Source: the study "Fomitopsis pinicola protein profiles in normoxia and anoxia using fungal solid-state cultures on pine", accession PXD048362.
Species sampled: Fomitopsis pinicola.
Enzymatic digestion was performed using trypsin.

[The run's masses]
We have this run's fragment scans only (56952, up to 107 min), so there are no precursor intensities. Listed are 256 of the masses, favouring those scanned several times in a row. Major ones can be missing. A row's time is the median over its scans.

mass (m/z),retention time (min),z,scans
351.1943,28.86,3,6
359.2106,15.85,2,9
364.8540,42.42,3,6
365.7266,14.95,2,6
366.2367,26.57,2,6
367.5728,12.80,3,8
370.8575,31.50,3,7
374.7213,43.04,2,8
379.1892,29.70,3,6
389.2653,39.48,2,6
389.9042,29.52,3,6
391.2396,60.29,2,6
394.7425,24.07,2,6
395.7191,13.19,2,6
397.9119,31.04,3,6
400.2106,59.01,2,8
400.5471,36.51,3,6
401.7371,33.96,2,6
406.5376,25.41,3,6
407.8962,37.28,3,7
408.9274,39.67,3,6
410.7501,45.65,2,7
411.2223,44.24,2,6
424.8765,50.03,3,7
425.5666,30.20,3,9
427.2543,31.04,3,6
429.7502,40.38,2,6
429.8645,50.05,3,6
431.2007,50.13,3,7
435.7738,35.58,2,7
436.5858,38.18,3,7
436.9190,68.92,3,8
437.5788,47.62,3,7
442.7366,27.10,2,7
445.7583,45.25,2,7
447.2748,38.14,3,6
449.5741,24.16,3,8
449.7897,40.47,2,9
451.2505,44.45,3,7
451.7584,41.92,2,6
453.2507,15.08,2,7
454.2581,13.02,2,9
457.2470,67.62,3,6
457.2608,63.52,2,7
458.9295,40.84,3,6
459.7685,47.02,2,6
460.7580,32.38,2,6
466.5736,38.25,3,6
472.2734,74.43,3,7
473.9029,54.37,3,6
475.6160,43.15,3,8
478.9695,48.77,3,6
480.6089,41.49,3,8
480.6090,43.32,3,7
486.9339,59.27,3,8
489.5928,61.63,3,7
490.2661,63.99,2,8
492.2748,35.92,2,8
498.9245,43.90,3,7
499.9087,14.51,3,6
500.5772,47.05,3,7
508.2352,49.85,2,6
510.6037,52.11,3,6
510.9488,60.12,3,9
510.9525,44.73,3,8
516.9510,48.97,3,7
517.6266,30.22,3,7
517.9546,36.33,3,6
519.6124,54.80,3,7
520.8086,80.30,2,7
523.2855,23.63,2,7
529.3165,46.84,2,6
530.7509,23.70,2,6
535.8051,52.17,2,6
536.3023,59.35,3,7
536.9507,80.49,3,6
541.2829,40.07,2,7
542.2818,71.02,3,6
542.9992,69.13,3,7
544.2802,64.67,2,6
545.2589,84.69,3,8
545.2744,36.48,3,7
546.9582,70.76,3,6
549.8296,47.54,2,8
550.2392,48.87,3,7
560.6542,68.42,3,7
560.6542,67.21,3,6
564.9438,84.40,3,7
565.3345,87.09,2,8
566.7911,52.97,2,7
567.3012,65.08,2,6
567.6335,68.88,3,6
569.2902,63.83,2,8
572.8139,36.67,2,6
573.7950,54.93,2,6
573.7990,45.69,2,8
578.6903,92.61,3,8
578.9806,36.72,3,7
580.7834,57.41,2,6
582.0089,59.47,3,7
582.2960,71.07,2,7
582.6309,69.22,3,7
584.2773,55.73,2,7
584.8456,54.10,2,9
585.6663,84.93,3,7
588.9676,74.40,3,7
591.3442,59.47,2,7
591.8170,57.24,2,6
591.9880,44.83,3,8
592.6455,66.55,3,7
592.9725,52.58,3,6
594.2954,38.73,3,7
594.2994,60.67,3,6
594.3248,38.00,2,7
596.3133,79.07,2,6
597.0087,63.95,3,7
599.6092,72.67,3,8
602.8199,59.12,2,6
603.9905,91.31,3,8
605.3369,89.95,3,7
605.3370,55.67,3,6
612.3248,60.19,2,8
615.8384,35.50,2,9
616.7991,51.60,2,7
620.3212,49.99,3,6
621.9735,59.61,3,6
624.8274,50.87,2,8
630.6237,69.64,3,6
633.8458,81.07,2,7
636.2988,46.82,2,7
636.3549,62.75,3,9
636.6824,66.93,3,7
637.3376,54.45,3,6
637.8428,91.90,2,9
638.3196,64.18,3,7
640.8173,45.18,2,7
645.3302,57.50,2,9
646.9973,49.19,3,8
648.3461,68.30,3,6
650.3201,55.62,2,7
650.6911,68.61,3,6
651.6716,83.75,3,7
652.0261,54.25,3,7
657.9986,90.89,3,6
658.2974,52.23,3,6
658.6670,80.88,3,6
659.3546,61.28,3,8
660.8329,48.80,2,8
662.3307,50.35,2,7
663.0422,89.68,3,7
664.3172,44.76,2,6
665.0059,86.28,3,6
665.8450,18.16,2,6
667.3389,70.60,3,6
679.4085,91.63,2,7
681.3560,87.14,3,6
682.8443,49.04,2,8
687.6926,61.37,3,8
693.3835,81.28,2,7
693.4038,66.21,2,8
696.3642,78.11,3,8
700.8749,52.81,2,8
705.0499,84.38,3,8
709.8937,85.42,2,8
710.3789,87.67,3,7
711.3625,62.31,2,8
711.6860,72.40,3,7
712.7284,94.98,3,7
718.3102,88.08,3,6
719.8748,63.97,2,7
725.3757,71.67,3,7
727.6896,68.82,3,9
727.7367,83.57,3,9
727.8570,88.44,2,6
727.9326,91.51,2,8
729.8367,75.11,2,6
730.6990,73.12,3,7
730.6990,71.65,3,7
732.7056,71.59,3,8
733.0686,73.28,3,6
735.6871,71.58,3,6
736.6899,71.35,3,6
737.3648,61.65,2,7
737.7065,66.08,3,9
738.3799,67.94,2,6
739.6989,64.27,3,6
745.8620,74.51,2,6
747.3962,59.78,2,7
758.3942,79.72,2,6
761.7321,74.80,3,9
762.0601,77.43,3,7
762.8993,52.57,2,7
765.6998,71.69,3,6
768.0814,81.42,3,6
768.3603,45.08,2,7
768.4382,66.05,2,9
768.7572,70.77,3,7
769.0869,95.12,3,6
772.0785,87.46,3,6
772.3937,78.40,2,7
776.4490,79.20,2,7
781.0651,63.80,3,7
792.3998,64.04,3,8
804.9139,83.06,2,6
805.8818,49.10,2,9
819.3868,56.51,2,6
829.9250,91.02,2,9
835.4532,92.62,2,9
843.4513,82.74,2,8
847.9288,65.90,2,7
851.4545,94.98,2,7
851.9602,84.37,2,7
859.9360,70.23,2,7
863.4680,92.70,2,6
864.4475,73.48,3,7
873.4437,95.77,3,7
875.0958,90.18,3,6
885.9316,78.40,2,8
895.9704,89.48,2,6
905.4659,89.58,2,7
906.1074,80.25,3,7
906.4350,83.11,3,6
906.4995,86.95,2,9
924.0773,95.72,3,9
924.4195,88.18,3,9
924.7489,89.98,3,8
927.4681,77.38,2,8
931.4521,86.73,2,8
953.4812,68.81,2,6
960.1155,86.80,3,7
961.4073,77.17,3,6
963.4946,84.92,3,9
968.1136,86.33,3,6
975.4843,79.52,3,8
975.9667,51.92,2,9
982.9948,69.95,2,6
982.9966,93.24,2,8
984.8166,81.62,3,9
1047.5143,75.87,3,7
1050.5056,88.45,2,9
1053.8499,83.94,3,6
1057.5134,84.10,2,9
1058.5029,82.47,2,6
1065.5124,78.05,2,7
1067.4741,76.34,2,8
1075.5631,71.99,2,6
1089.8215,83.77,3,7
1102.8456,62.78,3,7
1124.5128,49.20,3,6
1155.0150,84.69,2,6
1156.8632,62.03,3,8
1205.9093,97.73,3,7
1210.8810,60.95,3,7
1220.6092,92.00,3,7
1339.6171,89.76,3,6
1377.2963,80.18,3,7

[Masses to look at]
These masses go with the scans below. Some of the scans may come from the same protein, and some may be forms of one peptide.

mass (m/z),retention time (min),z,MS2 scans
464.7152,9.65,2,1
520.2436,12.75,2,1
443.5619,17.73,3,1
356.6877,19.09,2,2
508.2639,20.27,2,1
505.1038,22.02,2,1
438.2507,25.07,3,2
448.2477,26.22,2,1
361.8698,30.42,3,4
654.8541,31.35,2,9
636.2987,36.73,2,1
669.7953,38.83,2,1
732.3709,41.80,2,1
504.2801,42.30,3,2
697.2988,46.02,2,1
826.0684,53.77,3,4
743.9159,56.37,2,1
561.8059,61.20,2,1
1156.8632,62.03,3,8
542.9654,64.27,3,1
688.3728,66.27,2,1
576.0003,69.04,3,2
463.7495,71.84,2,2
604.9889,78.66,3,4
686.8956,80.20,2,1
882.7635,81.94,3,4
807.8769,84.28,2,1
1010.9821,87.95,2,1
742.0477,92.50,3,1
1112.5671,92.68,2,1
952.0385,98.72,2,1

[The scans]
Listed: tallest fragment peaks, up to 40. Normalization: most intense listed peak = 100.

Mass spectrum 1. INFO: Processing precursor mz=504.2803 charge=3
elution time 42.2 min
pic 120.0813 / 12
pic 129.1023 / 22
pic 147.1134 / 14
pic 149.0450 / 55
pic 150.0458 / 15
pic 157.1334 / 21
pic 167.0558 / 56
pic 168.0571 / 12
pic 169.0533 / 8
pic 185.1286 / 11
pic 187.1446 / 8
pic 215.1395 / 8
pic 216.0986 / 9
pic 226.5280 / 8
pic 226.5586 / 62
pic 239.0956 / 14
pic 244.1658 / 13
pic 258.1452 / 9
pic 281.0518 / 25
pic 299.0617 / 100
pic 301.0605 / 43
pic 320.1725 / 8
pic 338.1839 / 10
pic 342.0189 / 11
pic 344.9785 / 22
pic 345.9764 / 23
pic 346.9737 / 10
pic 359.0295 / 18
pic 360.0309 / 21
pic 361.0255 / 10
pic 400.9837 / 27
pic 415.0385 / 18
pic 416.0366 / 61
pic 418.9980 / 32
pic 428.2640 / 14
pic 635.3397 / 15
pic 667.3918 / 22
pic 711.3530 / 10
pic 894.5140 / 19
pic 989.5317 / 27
Peak identities: 989.5317 y9, 129.1023 y1-H2O, 157.1334 a2, 635.3397 y5, 147.1134 y1, 185.1286 b2, 258.1452 y2-H2O
First choice: LALSHPSVAPYVEK
Estimated confidence: 90%

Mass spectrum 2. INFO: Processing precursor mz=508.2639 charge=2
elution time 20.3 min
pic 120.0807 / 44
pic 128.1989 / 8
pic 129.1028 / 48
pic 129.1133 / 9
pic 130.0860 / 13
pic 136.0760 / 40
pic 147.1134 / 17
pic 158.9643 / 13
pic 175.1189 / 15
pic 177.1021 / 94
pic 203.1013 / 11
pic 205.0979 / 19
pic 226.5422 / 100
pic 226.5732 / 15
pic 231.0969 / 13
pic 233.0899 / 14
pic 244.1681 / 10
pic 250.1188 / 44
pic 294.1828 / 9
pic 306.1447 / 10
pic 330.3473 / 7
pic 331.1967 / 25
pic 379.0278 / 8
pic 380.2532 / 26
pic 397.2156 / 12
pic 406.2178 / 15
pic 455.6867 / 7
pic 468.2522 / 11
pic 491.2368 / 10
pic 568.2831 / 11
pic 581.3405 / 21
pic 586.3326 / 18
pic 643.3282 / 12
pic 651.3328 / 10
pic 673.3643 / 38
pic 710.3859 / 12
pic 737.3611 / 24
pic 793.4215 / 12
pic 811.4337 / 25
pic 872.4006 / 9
Peak identities: 177.1021 a2, 129.1028 y1-H2O, 120.0807 Imm-F, 811.4337 y7, 331.1967 y3, 581.3405 y5, 205.0979 b2, 147.1134 y1, 406.2178 y7^2, 130.0860 y1-NH3, 397.2156 y7-H2O^2, 710.3859 y6, 793.4215 y7-H2O, 468.2522 y4, 244.1681 y2, 306.1447 b3
First choice: GFTEIHSPK
Estimated confidence: 99%

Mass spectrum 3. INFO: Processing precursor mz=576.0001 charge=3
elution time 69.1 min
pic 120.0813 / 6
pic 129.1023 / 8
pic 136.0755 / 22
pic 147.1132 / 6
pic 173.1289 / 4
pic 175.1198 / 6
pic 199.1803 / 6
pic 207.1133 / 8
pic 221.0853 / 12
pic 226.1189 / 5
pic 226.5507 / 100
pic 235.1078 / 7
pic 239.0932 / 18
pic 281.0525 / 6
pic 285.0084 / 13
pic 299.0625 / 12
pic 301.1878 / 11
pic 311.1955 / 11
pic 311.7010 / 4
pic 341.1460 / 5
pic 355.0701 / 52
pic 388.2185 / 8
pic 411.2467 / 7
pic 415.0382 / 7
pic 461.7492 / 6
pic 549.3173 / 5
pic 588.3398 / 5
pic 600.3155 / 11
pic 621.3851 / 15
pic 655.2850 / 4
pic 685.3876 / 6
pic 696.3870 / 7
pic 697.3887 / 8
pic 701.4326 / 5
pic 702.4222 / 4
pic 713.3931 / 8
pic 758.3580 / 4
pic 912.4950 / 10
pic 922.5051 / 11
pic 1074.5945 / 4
Peak identities: 301.1878 y3, 600.3155 b5, 912.4950 b8, 129.1023 y1-H2O, 713.3931 b6, 388.2185 y4, 147.1132 y1, 588.3398 y6, 701.4326 y7
First choice: QRIDSIQALLTVSPGK
Estimated confidence: 90%

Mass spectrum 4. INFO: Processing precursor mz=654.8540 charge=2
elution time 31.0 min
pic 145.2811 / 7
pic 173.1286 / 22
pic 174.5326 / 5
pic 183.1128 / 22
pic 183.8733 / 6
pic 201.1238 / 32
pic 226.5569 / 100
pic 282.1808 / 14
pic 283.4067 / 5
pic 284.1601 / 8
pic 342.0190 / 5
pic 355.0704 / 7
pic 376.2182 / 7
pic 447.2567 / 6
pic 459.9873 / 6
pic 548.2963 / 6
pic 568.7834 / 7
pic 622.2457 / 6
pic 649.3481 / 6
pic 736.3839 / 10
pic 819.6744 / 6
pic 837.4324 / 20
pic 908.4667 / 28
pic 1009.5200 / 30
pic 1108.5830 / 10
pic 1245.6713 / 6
Peak identities: none made
First choice: none found

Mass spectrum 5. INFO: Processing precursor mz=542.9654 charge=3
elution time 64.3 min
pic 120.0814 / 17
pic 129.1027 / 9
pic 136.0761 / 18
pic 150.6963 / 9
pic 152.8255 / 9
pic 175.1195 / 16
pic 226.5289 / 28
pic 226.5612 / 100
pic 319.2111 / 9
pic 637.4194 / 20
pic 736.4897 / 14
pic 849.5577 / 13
Peak identities: 637.4194 y5, 175.1195 y1, 736.4897 y6, 849.5577 y7, 319.2111 y5^2
First choice: QESSSASTLVHVLLR
Estimated confidence: 90%

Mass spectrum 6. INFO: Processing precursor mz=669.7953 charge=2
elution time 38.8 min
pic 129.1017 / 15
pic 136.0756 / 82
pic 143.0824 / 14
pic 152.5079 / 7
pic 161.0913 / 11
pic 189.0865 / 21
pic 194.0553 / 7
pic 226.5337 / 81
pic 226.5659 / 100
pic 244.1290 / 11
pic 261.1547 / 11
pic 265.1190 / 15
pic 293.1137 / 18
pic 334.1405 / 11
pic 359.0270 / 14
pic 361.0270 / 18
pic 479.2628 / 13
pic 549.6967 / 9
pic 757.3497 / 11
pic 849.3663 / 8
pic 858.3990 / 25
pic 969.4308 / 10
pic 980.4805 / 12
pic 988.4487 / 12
Peak identities: 136.0756 Imm-Y, 858.3990 y7, 189.0865 b2, 129.1017 y1-H2O, 479.2628 y4, 261.1547 y2, 334.1405 b3-H2O, 244.1290 y2-NH3, 757.3497 y6, 161.0913 a2, 969.4308 y8-H2O
First choice: STYETDYAFNK
Estimated confidence: 99%

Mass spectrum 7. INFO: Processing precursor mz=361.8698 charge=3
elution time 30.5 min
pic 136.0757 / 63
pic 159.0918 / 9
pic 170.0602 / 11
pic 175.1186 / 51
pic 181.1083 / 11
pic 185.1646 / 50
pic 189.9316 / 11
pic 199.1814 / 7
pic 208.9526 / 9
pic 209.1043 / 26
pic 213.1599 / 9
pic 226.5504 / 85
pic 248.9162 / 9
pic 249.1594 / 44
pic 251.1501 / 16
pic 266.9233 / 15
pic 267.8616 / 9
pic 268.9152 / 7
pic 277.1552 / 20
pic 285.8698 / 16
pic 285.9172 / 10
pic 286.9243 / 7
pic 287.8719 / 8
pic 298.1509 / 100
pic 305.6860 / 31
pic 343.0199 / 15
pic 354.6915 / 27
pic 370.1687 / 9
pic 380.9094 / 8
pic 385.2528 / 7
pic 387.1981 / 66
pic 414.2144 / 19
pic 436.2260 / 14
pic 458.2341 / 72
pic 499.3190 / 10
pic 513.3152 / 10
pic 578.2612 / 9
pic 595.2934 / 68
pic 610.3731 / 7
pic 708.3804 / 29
Peak identities: 298.1509 y5^2, 458.2341 y4, 595.2934 y5, 387.1981 y3, 136.0757 Imm-Y, 175.1186 y1, 185.1646 a2, 249.1594 internal LY-CO, 708.3804 y6, 354.6915 y6^2, 209.1043 internal HA, 277.1552 internal LY, 414.2144 internal YLH, 251.1501 internal LH, 436.2260 y7^2, 181.1083 internal HA-CO, 370.1687 y3-NH3, 578.2612 y5-NH3, 213.1599 b2
First choice: VLYLHAPDR
Estimated confidence: 99%

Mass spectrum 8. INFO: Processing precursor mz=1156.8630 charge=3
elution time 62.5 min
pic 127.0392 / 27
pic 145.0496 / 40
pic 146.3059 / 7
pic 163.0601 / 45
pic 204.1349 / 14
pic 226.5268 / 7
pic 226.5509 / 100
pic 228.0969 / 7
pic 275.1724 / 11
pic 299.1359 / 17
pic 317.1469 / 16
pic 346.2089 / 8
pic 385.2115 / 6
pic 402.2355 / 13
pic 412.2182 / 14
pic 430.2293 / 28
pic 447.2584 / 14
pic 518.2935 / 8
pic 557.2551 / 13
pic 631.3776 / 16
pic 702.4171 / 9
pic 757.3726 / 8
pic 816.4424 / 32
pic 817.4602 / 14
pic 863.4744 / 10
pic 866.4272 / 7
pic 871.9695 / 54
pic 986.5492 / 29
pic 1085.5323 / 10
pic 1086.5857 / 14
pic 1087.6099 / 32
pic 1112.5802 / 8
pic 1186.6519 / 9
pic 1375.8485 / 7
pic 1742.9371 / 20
Peak identities: none made
First choice: not identified

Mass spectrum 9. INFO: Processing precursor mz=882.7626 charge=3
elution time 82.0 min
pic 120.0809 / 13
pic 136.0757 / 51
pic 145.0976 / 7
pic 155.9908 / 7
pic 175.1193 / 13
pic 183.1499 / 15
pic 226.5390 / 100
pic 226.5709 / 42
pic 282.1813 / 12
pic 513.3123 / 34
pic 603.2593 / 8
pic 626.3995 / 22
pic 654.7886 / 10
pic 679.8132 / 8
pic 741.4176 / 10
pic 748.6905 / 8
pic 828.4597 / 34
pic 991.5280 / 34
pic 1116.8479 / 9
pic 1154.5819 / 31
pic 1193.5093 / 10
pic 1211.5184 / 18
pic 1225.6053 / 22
Peak identities: 136.0757 Imm-Y, 828.4597 y7, 513.3123 y4, 991.5280 y8, 1154.5819 y9, 1225.6053 y10, 626.3995 y5, 1211.5184 b10, 175.1193 y1, 282.1813 internal PIA, 1193.5093 b10-H2O, 654.7886 b11^2, 741.4176 y6, 145.0976 a2
First choice: TAYSWKDEETPIAYYSDLPQLR
Estimated confidence: 90%

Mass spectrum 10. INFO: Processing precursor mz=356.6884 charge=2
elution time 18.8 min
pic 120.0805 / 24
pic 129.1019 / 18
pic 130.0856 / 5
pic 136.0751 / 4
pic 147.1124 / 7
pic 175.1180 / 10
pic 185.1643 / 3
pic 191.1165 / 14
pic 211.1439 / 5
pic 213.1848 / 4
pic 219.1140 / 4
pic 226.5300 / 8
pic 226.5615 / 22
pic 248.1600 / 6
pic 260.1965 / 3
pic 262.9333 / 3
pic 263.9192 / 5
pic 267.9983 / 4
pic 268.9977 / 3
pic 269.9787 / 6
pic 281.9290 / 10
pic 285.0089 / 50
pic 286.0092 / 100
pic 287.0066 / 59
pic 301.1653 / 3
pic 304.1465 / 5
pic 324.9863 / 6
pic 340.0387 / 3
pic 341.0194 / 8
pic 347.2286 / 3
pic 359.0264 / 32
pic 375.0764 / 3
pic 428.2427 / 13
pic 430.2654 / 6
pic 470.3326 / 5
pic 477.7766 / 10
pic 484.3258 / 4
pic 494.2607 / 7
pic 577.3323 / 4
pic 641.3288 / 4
Peak identities: none made
First choice: unidentified

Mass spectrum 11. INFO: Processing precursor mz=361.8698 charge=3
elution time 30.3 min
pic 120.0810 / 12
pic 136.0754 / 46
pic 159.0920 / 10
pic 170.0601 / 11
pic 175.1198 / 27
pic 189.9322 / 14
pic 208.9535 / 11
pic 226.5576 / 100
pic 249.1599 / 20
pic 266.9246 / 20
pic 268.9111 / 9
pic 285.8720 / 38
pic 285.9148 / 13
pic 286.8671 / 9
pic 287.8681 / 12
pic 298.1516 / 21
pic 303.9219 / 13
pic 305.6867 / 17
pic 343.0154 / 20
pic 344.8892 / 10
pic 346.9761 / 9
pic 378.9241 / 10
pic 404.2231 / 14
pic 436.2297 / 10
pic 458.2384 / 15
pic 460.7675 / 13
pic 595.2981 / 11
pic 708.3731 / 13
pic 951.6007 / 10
Same precursor as scan 7 and at about the same time. Recurring here: scan 7's y1, y4, y5, y5^2, y6 and y7^2.
Peak identities: 136.0754 Imm-Y, 175.1198 y1, 298.1516 y5^2, 458.2384 y4, 708.3731 y6, 595.2981 y5, 436.2297 y7^2
First choice: VLYLHAPDR
Estimated confidence: 99%

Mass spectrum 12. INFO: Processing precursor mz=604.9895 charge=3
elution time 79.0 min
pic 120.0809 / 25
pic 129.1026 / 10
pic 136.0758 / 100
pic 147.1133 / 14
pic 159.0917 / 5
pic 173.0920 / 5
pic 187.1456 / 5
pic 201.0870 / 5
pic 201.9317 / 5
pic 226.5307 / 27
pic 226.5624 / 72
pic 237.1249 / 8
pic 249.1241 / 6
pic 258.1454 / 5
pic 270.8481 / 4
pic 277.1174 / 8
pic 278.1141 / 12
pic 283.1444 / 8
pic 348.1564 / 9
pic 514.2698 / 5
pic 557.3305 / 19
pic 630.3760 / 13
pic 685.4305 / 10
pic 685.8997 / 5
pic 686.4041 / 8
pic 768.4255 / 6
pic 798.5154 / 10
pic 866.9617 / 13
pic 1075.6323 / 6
Peak identities: 136.0758 Imm-Y, 120.0809 Imm-F, 557.3305 y5, 147.1133 y1, 630.3760 y11^2, 278.1141 b3, 129.1026 y1-H2O, 798.5154 y7, 685.4305 y6, 348.1564 internal FEA, 686.4041 y12-H2O^2 iso1, 277.1174 internal FE, 1075.6323 y9, 249.1241 internal FE-CO, 768.4255 y13^2, 258.1454 y2-H2O, 201.0870 internal EA, 685.8997 y12-H2O^2, 173.0920 internal EA-CO
First choice: GGYFEALNYLKPIAEK
Estimated confidence: 90%

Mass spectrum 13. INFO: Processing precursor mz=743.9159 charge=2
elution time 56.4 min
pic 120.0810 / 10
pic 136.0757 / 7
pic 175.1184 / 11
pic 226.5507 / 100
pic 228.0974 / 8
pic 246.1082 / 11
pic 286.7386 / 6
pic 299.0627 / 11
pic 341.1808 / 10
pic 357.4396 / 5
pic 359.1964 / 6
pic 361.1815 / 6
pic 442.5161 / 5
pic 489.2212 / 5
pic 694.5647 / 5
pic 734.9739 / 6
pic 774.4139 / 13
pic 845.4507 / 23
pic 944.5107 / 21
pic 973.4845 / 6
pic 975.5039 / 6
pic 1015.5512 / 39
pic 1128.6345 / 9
Peak identities: 1015.5512 y10, 845.4507 y8, 944.5107 y9, 774.4139 y7, 246.1082 b3, 175.1184 y1, 341.1808 b4-H2O, 1128.6345 y11, 228.0974 b3-H2O, 359.1964 b4
First choice: SGTLIAVASQEGVVR
Estimated confidence: 99%

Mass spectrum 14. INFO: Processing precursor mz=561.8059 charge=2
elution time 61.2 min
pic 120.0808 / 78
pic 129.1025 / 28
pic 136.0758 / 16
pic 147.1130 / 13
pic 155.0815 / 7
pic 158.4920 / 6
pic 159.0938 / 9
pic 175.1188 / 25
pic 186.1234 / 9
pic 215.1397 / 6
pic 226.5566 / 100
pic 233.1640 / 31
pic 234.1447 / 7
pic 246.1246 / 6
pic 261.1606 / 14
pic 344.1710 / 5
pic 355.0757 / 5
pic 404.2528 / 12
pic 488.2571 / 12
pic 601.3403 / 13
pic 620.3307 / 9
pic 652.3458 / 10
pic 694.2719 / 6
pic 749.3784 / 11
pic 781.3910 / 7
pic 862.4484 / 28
Peak identities: 120.0808 Imm-F, 233.1640 a2, 129.1025 y1-H2O, 862.4484 y8, 261.1606 b2, 147.1130 y1, 404.2528 y4, 749.3784 y7, 620.3307 y6, 234.1447 y2
First choice: FLLETDGLSK
Estimated confidence: 99%

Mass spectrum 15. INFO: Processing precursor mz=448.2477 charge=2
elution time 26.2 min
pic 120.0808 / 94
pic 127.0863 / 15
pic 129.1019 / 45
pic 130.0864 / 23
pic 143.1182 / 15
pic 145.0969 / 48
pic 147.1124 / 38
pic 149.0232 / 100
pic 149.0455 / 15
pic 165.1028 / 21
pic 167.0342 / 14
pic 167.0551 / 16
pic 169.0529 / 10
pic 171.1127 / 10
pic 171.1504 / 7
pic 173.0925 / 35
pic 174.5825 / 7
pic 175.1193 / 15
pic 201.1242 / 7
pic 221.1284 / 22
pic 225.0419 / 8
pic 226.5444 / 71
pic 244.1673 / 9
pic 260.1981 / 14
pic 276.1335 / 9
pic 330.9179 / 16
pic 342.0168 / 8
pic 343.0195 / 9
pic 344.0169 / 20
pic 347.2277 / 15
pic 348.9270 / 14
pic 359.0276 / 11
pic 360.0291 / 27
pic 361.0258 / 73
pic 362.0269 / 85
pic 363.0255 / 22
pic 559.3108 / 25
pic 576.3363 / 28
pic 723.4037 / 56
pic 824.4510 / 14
Peak identities: 120.0808 Imm-F, 723.4037 y6, 145.0969 a2, 129.1019 y1-H2O, 147.1124 y1, 173.0925 b2, 576.3363 y5, 559.3108 y5-NH3, 130.0864 y1-NH3, 347.2277 y3, 824.4510 y7, 260.1981 y2
First choice: ATFQTSLK
Estimated confidence: 99%

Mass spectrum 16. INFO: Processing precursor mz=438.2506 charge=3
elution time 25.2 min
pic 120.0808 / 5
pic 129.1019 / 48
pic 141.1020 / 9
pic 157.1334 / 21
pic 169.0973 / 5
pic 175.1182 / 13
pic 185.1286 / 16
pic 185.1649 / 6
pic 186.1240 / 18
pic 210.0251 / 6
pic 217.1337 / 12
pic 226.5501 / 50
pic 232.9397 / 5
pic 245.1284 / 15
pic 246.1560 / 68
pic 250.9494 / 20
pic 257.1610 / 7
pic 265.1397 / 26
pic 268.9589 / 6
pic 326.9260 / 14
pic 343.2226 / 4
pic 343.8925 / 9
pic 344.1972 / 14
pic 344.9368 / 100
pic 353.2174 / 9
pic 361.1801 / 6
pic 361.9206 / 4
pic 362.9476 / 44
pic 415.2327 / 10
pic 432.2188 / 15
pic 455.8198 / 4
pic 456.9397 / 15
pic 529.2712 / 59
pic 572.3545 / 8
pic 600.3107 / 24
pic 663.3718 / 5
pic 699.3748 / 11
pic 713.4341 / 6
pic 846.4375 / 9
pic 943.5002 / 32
Peak identities: 246.1560 y2, 529.2712 y5, 943.5002 y9, 265.1397 y5^2, 600.3107 y6, 157.1334 a2, 186.1240 internal GK, 185.1286 b2, 432.2188 y4, 245.1284 internal PF, 344.1972 internal PFV, 175.1182 y1, 217.1337 internal PF-CO, 699.3748 y7, 415.2327 internal PFVA, 353.2174 b4-NH3, 141.1020 internal AP-CO, 846.4375 y8, 257.1610 internal AGK, 713.4341 b7, 361.1801 y3, 169.0973 internal AP, 120.0808 Imm-F
First choice: IAGKPFVAPADAR
Estimated confidence: 99%

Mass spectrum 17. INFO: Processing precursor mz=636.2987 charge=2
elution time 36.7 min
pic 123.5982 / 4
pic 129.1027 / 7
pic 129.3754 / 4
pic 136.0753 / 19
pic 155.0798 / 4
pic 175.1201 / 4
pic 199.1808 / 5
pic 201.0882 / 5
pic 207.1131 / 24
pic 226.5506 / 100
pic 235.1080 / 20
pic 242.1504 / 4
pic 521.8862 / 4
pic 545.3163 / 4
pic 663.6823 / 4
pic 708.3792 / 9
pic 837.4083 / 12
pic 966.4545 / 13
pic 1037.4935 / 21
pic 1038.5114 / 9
Peak identities: 207.1131 a2, 1037.4935 y8, 235.1080 b2, 136.0753 Imm-Y, 966.4545 y7, 837.4083 y6, 708.3792 y5, 201.0882 internal AE, 175.1201 y1, 242.1504 internal IQ
First choice: AYAEEYIQER
Estimated confidence: 99%

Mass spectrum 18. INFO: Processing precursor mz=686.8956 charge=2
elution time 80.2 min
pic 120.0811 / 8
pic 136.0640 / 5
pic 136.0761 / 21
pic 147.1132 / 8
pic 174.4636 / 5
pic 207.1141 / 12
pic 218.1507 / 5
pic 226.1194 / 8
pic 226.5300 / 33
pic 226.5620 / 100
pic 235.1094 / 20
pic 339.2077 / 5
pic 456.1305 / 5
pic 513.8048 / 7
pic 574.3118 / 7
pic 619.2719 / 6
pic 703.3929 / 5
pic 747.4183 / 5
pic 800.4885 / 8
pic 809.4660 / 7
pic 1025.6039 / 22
Peak identities: 1025.6039 y9, 136.0761 Imm-Y, 235.1094 b2, 207.1141 a2, 147.1132 y1, 800.4885 y7, 218.1507 y2
First choice: YAIPQLLQIDAK
Estimated confidence: 99%

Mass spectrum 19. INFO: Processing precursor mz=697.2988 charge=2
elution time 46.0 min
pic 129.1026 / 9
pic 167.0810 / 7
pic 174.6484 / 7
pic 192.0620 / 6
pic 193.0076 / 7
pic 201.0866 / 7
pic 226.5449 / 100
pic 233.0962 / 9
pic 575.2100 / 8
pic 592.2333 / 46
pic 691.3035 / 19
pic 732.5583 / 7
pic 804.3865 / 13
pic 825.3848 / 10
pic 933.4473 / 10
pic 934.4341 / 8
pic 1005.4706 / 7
Peak identities: 592.2333 y4, 691.3035 y5, 804.3865 y6, 233.0962 a2, 575.2100 y4-NH3
First choice: EMEAELVPC(+57.02)C(+57.02)R
Estimated confidence: 90%

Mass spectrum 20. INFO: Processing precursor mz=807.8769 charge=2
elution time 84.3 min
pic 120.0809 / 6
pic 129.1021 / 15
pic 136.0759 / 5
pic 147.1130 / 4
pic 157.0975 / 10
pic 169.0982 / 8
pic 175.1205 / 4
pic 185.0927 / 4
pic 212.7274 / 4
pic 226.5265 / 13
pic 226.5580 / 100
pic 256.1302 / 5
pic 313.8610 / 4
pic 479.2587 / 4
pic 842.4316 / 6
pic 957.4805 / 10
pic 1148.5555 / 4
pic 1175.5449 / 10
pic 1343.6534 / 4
Peak identities: 129.1021 a2, 157.0975 b2, 1175.5449 y10, 957.4805 y8, 842.4316 y7, 120.0809 Imm-F, 256.1302 internal PAS, 136.0759 Imm-Y, 147.1130 y1, 479.2587 y4, 1343.6534 y12
First choice: GVDPASMDSYLNAFK
Estimated confidence: 99%

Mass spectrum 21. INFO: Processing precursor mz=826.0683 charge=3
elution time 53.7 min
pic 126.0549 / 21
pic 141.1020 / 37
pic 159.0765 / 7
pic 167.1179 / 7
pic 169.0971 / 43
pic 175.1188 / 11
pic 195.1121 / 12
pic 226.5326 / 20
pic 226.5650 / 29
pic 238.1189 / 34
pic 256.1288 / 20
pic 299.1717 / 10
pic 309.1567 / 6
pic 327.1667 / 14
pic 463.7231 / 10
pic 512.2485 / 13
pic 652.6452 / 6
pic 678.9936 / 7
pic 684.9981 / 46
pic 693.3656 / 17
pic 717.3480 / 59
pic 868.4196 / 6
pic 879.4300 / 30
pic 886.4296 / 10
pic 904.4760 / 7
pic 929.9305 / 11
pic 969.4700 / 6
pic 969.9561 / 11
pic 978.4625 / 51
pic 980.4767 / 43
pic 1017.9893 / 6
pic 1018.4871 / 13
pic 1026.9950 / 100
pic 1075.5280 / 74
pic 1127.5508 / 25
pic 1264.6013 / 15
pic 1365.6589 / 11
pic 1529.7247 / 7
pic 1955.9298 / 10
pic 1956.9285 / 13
Peak identities: none made
First choice: no confident match

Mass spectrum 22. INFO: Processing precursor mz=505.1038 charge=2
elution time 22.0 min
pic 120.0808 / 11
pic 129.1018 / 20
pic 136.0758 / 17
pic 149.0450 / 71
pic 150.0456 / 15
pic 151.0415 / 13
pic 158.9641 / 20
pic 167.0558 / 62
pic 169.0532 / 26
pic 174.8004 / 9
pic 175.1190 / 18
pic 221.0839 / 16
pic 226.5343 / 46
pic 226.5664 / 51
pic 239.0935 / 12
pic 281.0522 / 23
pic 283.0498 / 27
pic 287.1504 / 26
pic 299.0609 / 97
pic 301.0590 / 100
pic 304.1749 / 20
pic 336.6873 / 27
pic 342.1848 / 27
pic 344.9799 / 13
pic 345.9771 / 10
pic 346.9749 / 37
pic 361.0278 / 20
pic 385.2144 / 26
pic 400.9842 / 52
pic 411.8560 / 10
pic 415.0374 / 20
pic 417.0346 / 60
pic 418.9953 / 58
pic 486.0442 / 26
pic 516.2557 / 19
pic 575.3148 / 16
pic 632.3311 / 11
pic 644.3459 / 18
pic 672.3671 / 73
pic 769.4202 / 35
Peak identities: none made
First choice: no confident match

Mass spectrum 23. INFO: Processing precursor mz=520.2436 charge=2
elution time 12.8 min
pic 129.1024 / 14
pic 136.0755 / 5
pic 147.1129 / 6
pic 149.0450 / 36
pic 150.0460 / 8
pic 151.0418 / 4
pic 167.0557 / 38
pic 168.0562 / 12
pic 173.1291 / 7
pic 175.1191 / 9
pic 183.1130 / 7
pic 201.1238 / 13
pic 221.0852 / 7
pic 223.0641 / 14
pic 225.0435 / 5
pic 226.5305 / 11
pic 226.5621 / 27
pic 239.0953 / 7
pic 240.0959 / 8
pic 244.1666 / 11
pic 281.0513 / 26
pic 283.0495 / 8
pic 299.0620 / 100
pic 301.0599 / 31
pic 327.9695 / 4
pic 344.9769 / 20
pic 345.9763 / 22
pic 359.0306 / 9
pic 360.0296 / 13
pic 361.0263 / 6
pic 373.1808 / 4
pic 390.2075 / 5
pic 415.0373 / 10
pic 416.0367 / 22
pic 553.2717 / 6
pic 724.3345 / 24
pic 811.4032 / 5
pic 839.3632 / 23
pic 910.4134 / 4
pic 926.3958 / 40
Peak identities: 926.3958 y8, 724.3345 y6, 839.3632 y7, 201.1238 b2, 175.1191 y1, 173.1291 a2, 183.1130 b2-H2O, 553.2717 y4, 390.2075 y3, 136.0755 Imm-Y, 373.1808 y3-NH3
First choice: ISDGNYSQR
Estimated confidence: 99%

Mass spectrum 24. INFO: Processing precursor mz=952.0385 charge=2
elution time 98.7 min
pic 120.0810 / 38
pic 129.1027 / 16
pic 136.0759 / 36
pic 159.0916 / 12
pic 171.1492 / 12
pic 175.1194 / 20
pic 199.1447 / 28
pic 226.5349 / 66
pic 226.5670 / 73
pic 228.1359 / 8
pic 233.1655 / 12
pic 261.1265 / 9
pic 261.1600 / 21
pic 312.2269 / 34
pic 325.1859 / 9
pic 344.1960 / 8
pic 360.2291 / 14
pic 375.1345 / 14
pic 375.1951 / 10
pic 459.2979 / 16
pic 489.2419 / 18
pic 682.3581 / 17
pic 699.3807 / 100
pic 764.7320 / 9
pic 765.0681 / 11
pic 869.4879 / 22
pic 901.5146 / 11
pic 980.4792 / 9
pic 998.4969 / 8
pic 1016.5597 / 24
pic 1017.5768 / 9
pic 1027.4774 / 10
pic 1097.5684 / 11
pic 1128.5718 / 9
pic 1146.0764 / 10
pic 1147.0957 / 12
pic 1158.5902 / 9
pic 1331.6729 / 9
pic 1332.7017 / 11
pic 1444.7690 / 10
Peak identities: 699.3807 y6, 120.0810 Imm-F, 312.2269 b3, 199.1447 b2, 1016.5597 y9, 869.4879 y8, 261.1600 y2, 489.2419 y4, 682.3581 y6-NH3, 129.1027 y1-H2O, 459.2979 b4, 360.2291 internal VLF, 171.1492 a2, 375.1951 y3, 1444.7690 y13, 1331.6729 y12, 325.1859 internal PLN, 228.1359 internal LN
First choice: VVLFLTDVFGIPLNNNK
Estimated confidence: 99%

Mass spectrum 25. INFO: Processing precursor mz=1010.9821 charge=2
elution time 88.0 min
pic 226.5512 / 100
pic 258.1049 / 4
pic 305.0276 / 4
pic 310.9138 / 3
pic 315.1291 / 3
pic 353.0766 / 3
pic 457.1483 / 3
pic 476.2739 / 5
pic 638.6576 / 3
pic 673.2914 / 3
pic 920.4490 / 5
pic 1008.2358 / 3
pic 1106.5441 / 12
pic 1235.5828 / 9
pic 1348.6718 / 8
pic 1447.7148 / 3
Peak identities: 1106.5441 y9, 1235.5828 y10, 1348.6718 y11, 920.4490 y8, 476.2739 y4, 673.2914 b7, 1447.7148 y12, 315.1291 internal GEQ
First choice: GMAGEQVLEWTDIDSEIK
Estimated confidence: 90%

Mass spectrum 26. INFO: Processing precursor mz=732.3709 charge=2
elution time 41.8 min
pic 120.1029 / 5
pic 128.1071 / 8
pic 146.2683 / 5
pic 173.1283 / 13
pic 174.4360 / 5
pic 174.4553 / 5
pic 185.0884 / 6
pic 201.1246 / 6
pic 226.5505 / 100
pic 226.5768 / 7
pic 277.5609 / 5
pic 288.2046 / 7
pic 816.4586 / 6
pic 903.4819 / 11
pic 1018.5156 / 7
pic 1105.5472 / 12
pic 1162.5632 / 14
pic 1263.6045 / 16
Peak identities: 1263.6045 y12, 1162.5632 y11, 173.1283 a2, 1105.5472 y10, 903.4819 y8, 1018.5156 y9, 288.2046 y2, 201.1246 b2, 816.4586 y7
First choice: VTTGSDSNALTELR
Estimated confidence: 99%

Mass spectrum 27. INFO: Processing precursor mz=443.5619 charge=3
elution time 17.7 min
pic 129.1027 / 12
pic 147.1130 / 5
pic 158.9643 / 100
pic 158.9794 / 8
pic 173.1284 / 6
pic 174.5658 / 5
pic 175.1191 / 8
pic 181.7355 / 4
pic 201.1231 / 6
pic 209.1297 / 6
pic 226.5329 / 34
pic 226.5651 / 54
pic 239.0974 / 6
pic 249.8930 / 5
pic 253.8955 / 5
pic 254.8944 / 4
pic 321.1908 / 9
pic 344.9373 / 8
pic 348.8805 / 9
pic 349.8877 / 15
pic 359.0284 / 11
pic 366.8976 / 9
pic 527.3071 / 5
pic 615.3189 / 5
Peak identities: none made
First choice: none found

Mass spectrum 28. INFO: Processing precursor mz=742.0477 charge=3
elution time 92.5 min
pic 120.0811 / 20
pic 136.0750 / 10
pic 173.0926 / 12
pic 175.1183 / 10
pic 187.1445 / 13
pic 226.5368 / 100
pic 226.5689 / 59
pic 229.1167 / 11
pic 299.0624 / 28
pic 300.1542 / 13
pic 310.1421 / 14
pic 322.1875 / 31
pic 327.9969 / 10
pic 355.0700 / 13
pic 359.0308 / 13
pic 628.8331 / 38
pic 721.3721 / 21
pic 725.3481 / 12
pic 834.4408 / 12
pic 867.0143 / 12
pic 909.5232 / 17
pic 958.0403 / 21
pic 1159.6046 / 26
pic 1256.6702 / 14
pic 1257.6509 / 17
Peak identities: 628.8331 y11^2, 322.1875 y2, 1159.6046 y10, 721.3721 y6, 120.0811 Imm-F, 1256.6702 y11, 310.1421 internal PPD, 173.0926 b2, 834.4408 y7, 175.1183 y1
First choice: TAGVQDDPLAPPDLLVNADFR
Estimated confidence: 90%

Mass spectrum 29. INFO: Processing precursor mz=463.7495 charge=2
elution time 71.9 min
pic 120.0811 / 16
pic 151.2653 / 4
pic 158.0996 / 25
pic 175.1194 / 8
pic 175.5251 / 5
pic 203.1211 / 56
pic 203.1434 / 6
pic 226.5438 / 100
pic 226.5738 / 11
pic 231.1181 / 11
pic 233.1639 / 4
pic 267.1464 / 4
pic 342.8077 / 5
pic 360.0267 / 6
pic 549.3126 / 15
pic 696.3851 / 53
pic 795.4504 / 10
Peak identities: 203.1211 a2, 696.3851 y5, 120.0811 Imm-F, 549.3126 y4, 231.1181 b2, 795.4504 y6, 175.1194 y1
First choice: MVFFNLR
Estimated confidence: 99%

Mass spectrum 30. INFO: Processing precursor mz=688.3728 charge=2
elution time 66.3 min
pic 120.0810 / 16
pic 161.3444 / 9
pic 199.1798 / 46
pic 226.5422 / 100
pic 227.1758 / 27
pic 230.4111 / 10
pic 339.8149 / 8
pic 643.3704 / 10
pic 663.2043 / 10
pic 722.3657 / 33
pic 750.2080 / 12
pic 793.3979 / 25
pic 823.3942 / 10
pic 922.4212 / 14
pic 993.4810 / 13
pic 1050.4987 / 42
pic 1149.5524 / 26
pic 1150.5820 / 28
Peak identities: 199.1798 a2, 1050.4987 y9, 722.3657 y5, 227.1758 b2, 793.3979 y6, 993.4810 y8
First choice: LIVGAEAPTYWR
Estimated confidence: 90%

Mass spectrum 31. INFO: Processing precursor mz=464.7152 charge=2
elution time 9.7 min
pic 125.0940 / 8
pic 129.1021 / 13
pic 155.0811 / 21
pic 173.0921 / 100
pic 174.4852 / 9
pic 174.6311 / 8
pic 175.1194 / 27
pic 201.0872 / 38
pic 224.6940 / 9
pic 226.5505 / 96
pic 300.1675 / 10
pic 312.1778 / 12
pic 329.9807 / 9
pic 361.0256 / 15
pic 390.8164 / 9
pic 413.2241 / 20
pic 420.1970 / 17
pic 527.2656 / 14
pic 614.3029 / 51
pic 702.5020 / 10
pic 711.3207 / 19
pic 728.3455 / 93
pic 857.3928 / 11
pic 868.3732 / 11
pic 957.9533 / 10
Peak identities: 173.0921 a2, 728.3455 y6, 614.3029 y5, 201.0872 b2, 175.1194 y1, 413.2241 y3, 711.3207 y6-NH3, 420.1970 y7-H2O^2, 527.2656 y4, 312.1778 y2, 857.3928 y7
First choice: AENSNTHR
Estimated confidence: 99%

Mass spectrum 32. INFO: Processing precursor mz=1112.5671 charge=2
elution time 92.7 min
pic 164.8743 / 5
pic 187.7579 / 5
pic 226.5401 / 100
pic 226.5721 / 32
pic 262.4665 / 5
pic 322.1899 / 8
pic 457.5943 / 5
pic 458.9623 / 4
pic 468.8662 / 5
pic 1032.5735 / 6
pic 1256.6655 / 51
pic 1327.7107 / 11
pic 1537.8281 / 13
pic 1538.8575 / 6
Peak identities: 1256.6655 y11, 1537.8281 y14, 1327.7107 y12, 322.1899 y2
First choice: TAGVQDDPLAPPDLLVNADFR
Estimated confidence: 60%
Other candidates: anything else 40%

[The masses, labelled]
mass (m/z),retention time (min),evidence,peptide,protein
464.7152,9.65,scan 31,AENSNTHR,"Aspartate--tRNA ligase, cytoplasmic (S8EJ70)"
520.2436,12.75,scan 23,ISDGNYSQR,Tail specific protease domain-containing protein (S8FUV1)
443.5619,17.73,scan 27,no label,-
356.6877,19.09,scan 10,no label,-
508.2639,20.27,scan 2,GFTEIHSPK,"Aspartate--tRNA ligase, cytoplasmic (S8EJ70)"
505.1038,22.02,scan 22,no label,-
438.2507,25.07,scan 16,IAGKPFVAPADAR,Tail specific protease domain-containing protein (S8FUV1)
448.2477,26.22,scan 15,ATFQTSLK,NADP-dependent oxidoreductase domain-containing protein (S8FY28)
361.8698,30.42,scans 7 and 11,VLYLHAPDR,NADP-dependent oxidoreductase domain-containing protein (S8FY28)
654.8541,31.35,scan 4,no label,-
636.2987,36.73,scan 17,AYAEEYIQER,DNA repair protein RAD14 (S8E6W2)
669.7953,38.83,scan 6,STYETDYAFNK,Tail specific protease domain-containing protein (S8FUV1)
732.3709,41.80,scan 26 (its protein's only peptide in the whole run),VTTGSDSNALTELR,Pali-domain-containing protein (S8E7D2) (rests on one peptide)
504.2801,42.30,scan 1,LALSHPSVAPYVEK,Transcription factor hoxa13 (S8E8K5)
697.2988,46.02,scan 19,EMEAELVPC(+57.02)C(+57.02)R,NADP-dependent oxidoreductase domain-containing protein (S8FY28)
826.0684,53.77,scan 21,no label,-
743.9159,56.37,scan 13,SGTLIAVASQEGVVR,DNA repair protein RAD14 (S8E6W2)
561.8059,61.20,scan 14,FLLETDGLSK,SEC7 domain-containing protein (S8FQX6)
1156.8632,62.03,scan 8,no label,-
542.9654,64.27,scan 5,QESSSASTLVHVLLR,SEC7 domain-containing protein (S8FQX6)
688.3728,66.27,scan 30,LIVGAEAPTYWR,NADP-dependent oxidoreductase domain-containing protein (S8FY28)
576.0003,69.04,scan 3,QRIDSIQALLTVSPGK,"Aspartate--tRNA ligase, cytoplasmic (S8EJ70)"
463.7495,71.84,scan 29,MVFFNLR,"Aspartate--tRNA ligase, cytoplasmic (S8EJ70)"
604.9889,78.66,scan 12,GGYFEALNYLKPIAEK,NADP-dependent oxidoreductase domain-containing protein (S8FY28)
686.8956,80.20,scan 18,YAIPQLLQIDAK,Transcription factor hoxa13 (S8E8K5)
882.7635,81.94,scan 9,TAYSWKDEETPIAYYSDLPQLR,Tail specific protease domain-containing protein (S8FUV1)
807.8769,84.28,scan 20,GVDPASMDSYLNAFK,"Aspartate--tRNA ligase, cytoplasmic (S8EJ70)"
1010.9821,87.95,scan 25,GMAGEQVLEWTDIDSEIK,Tail specific protease domain-containing protein (S8FUV1)
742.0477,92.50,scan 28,TAGVQDDPLAPPDLLVNADFR,Tail specific protease domain-containing protein (S8FUV1)
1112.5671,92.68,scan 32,TAGVQDDPLAPPDLLVNADFR (uncertain),"Tail specific protease domain-containing protein (S8FUV1), if the peptide is right"
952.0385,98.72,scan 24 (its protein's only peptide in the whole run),VVLFLTDVFGIPLNNNK,Alpha/beta-hydrolase (A0A165RIL7) (rests on one peptide)

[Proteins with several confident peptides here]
- Scans 1 and 18: 2 peptides of Transcription factor hoxa13 (FOMPIDRAFT_98017, S8E8K5, Fomitopsis schrenkii). These scans cover residues 129-142 and 192-203 of its 911 residues.
- Scans 2, 3, 20, 29 and 31: 5 peptides of Aspartate--tRNA ligase, cytoplasmic (FOMPIDRAFT_1014148, S8EJ70, Fomitopsis schrenkii). These scans cover residues 116-138, 259-267, 319-326 and 494-508 of its 549 residues.
- Scans 5 and 14: 2 peptides of SEC7 domain-containing protein (FOMPIDRAFT_149899, S8FQX6, Fomitopsis schrenkii). These scans cover residues 756-765 and 1676-1690 of its 1799 residues.
- Scans 6, 9, 16, 23, 25 and 28: 6 peptides of Tail specific protease domain-containing protein (FOMPIDRAFT_1160890, S8FUV1, Fomitopsis schrenkii). These scans cover residues 37-49, 106-116, 235-243, 565-603 and 608-629 of its 655 residues. Scan 32 may belong here too.
- Scans 7, 11, 12, 15, 19 and 30: 5 peptides of NADP-dependent oxidoreductase domain-containing protein (FOMPIDRAFT_1044483, S8FY28, Fomitopsis schrenkii). These scans cover residues 79-86, 95-103, 164-174, 225-240 and 300-311 of its 311 residues.
- Scans 13 and 17: 2 peptides of DNA repair protein RAD14 (FOMPIDRAFT_1037156, S8E6W2, Fomitopsis schrenkii). These scans cover residues 467-476 and 594-608 of its 625 residues.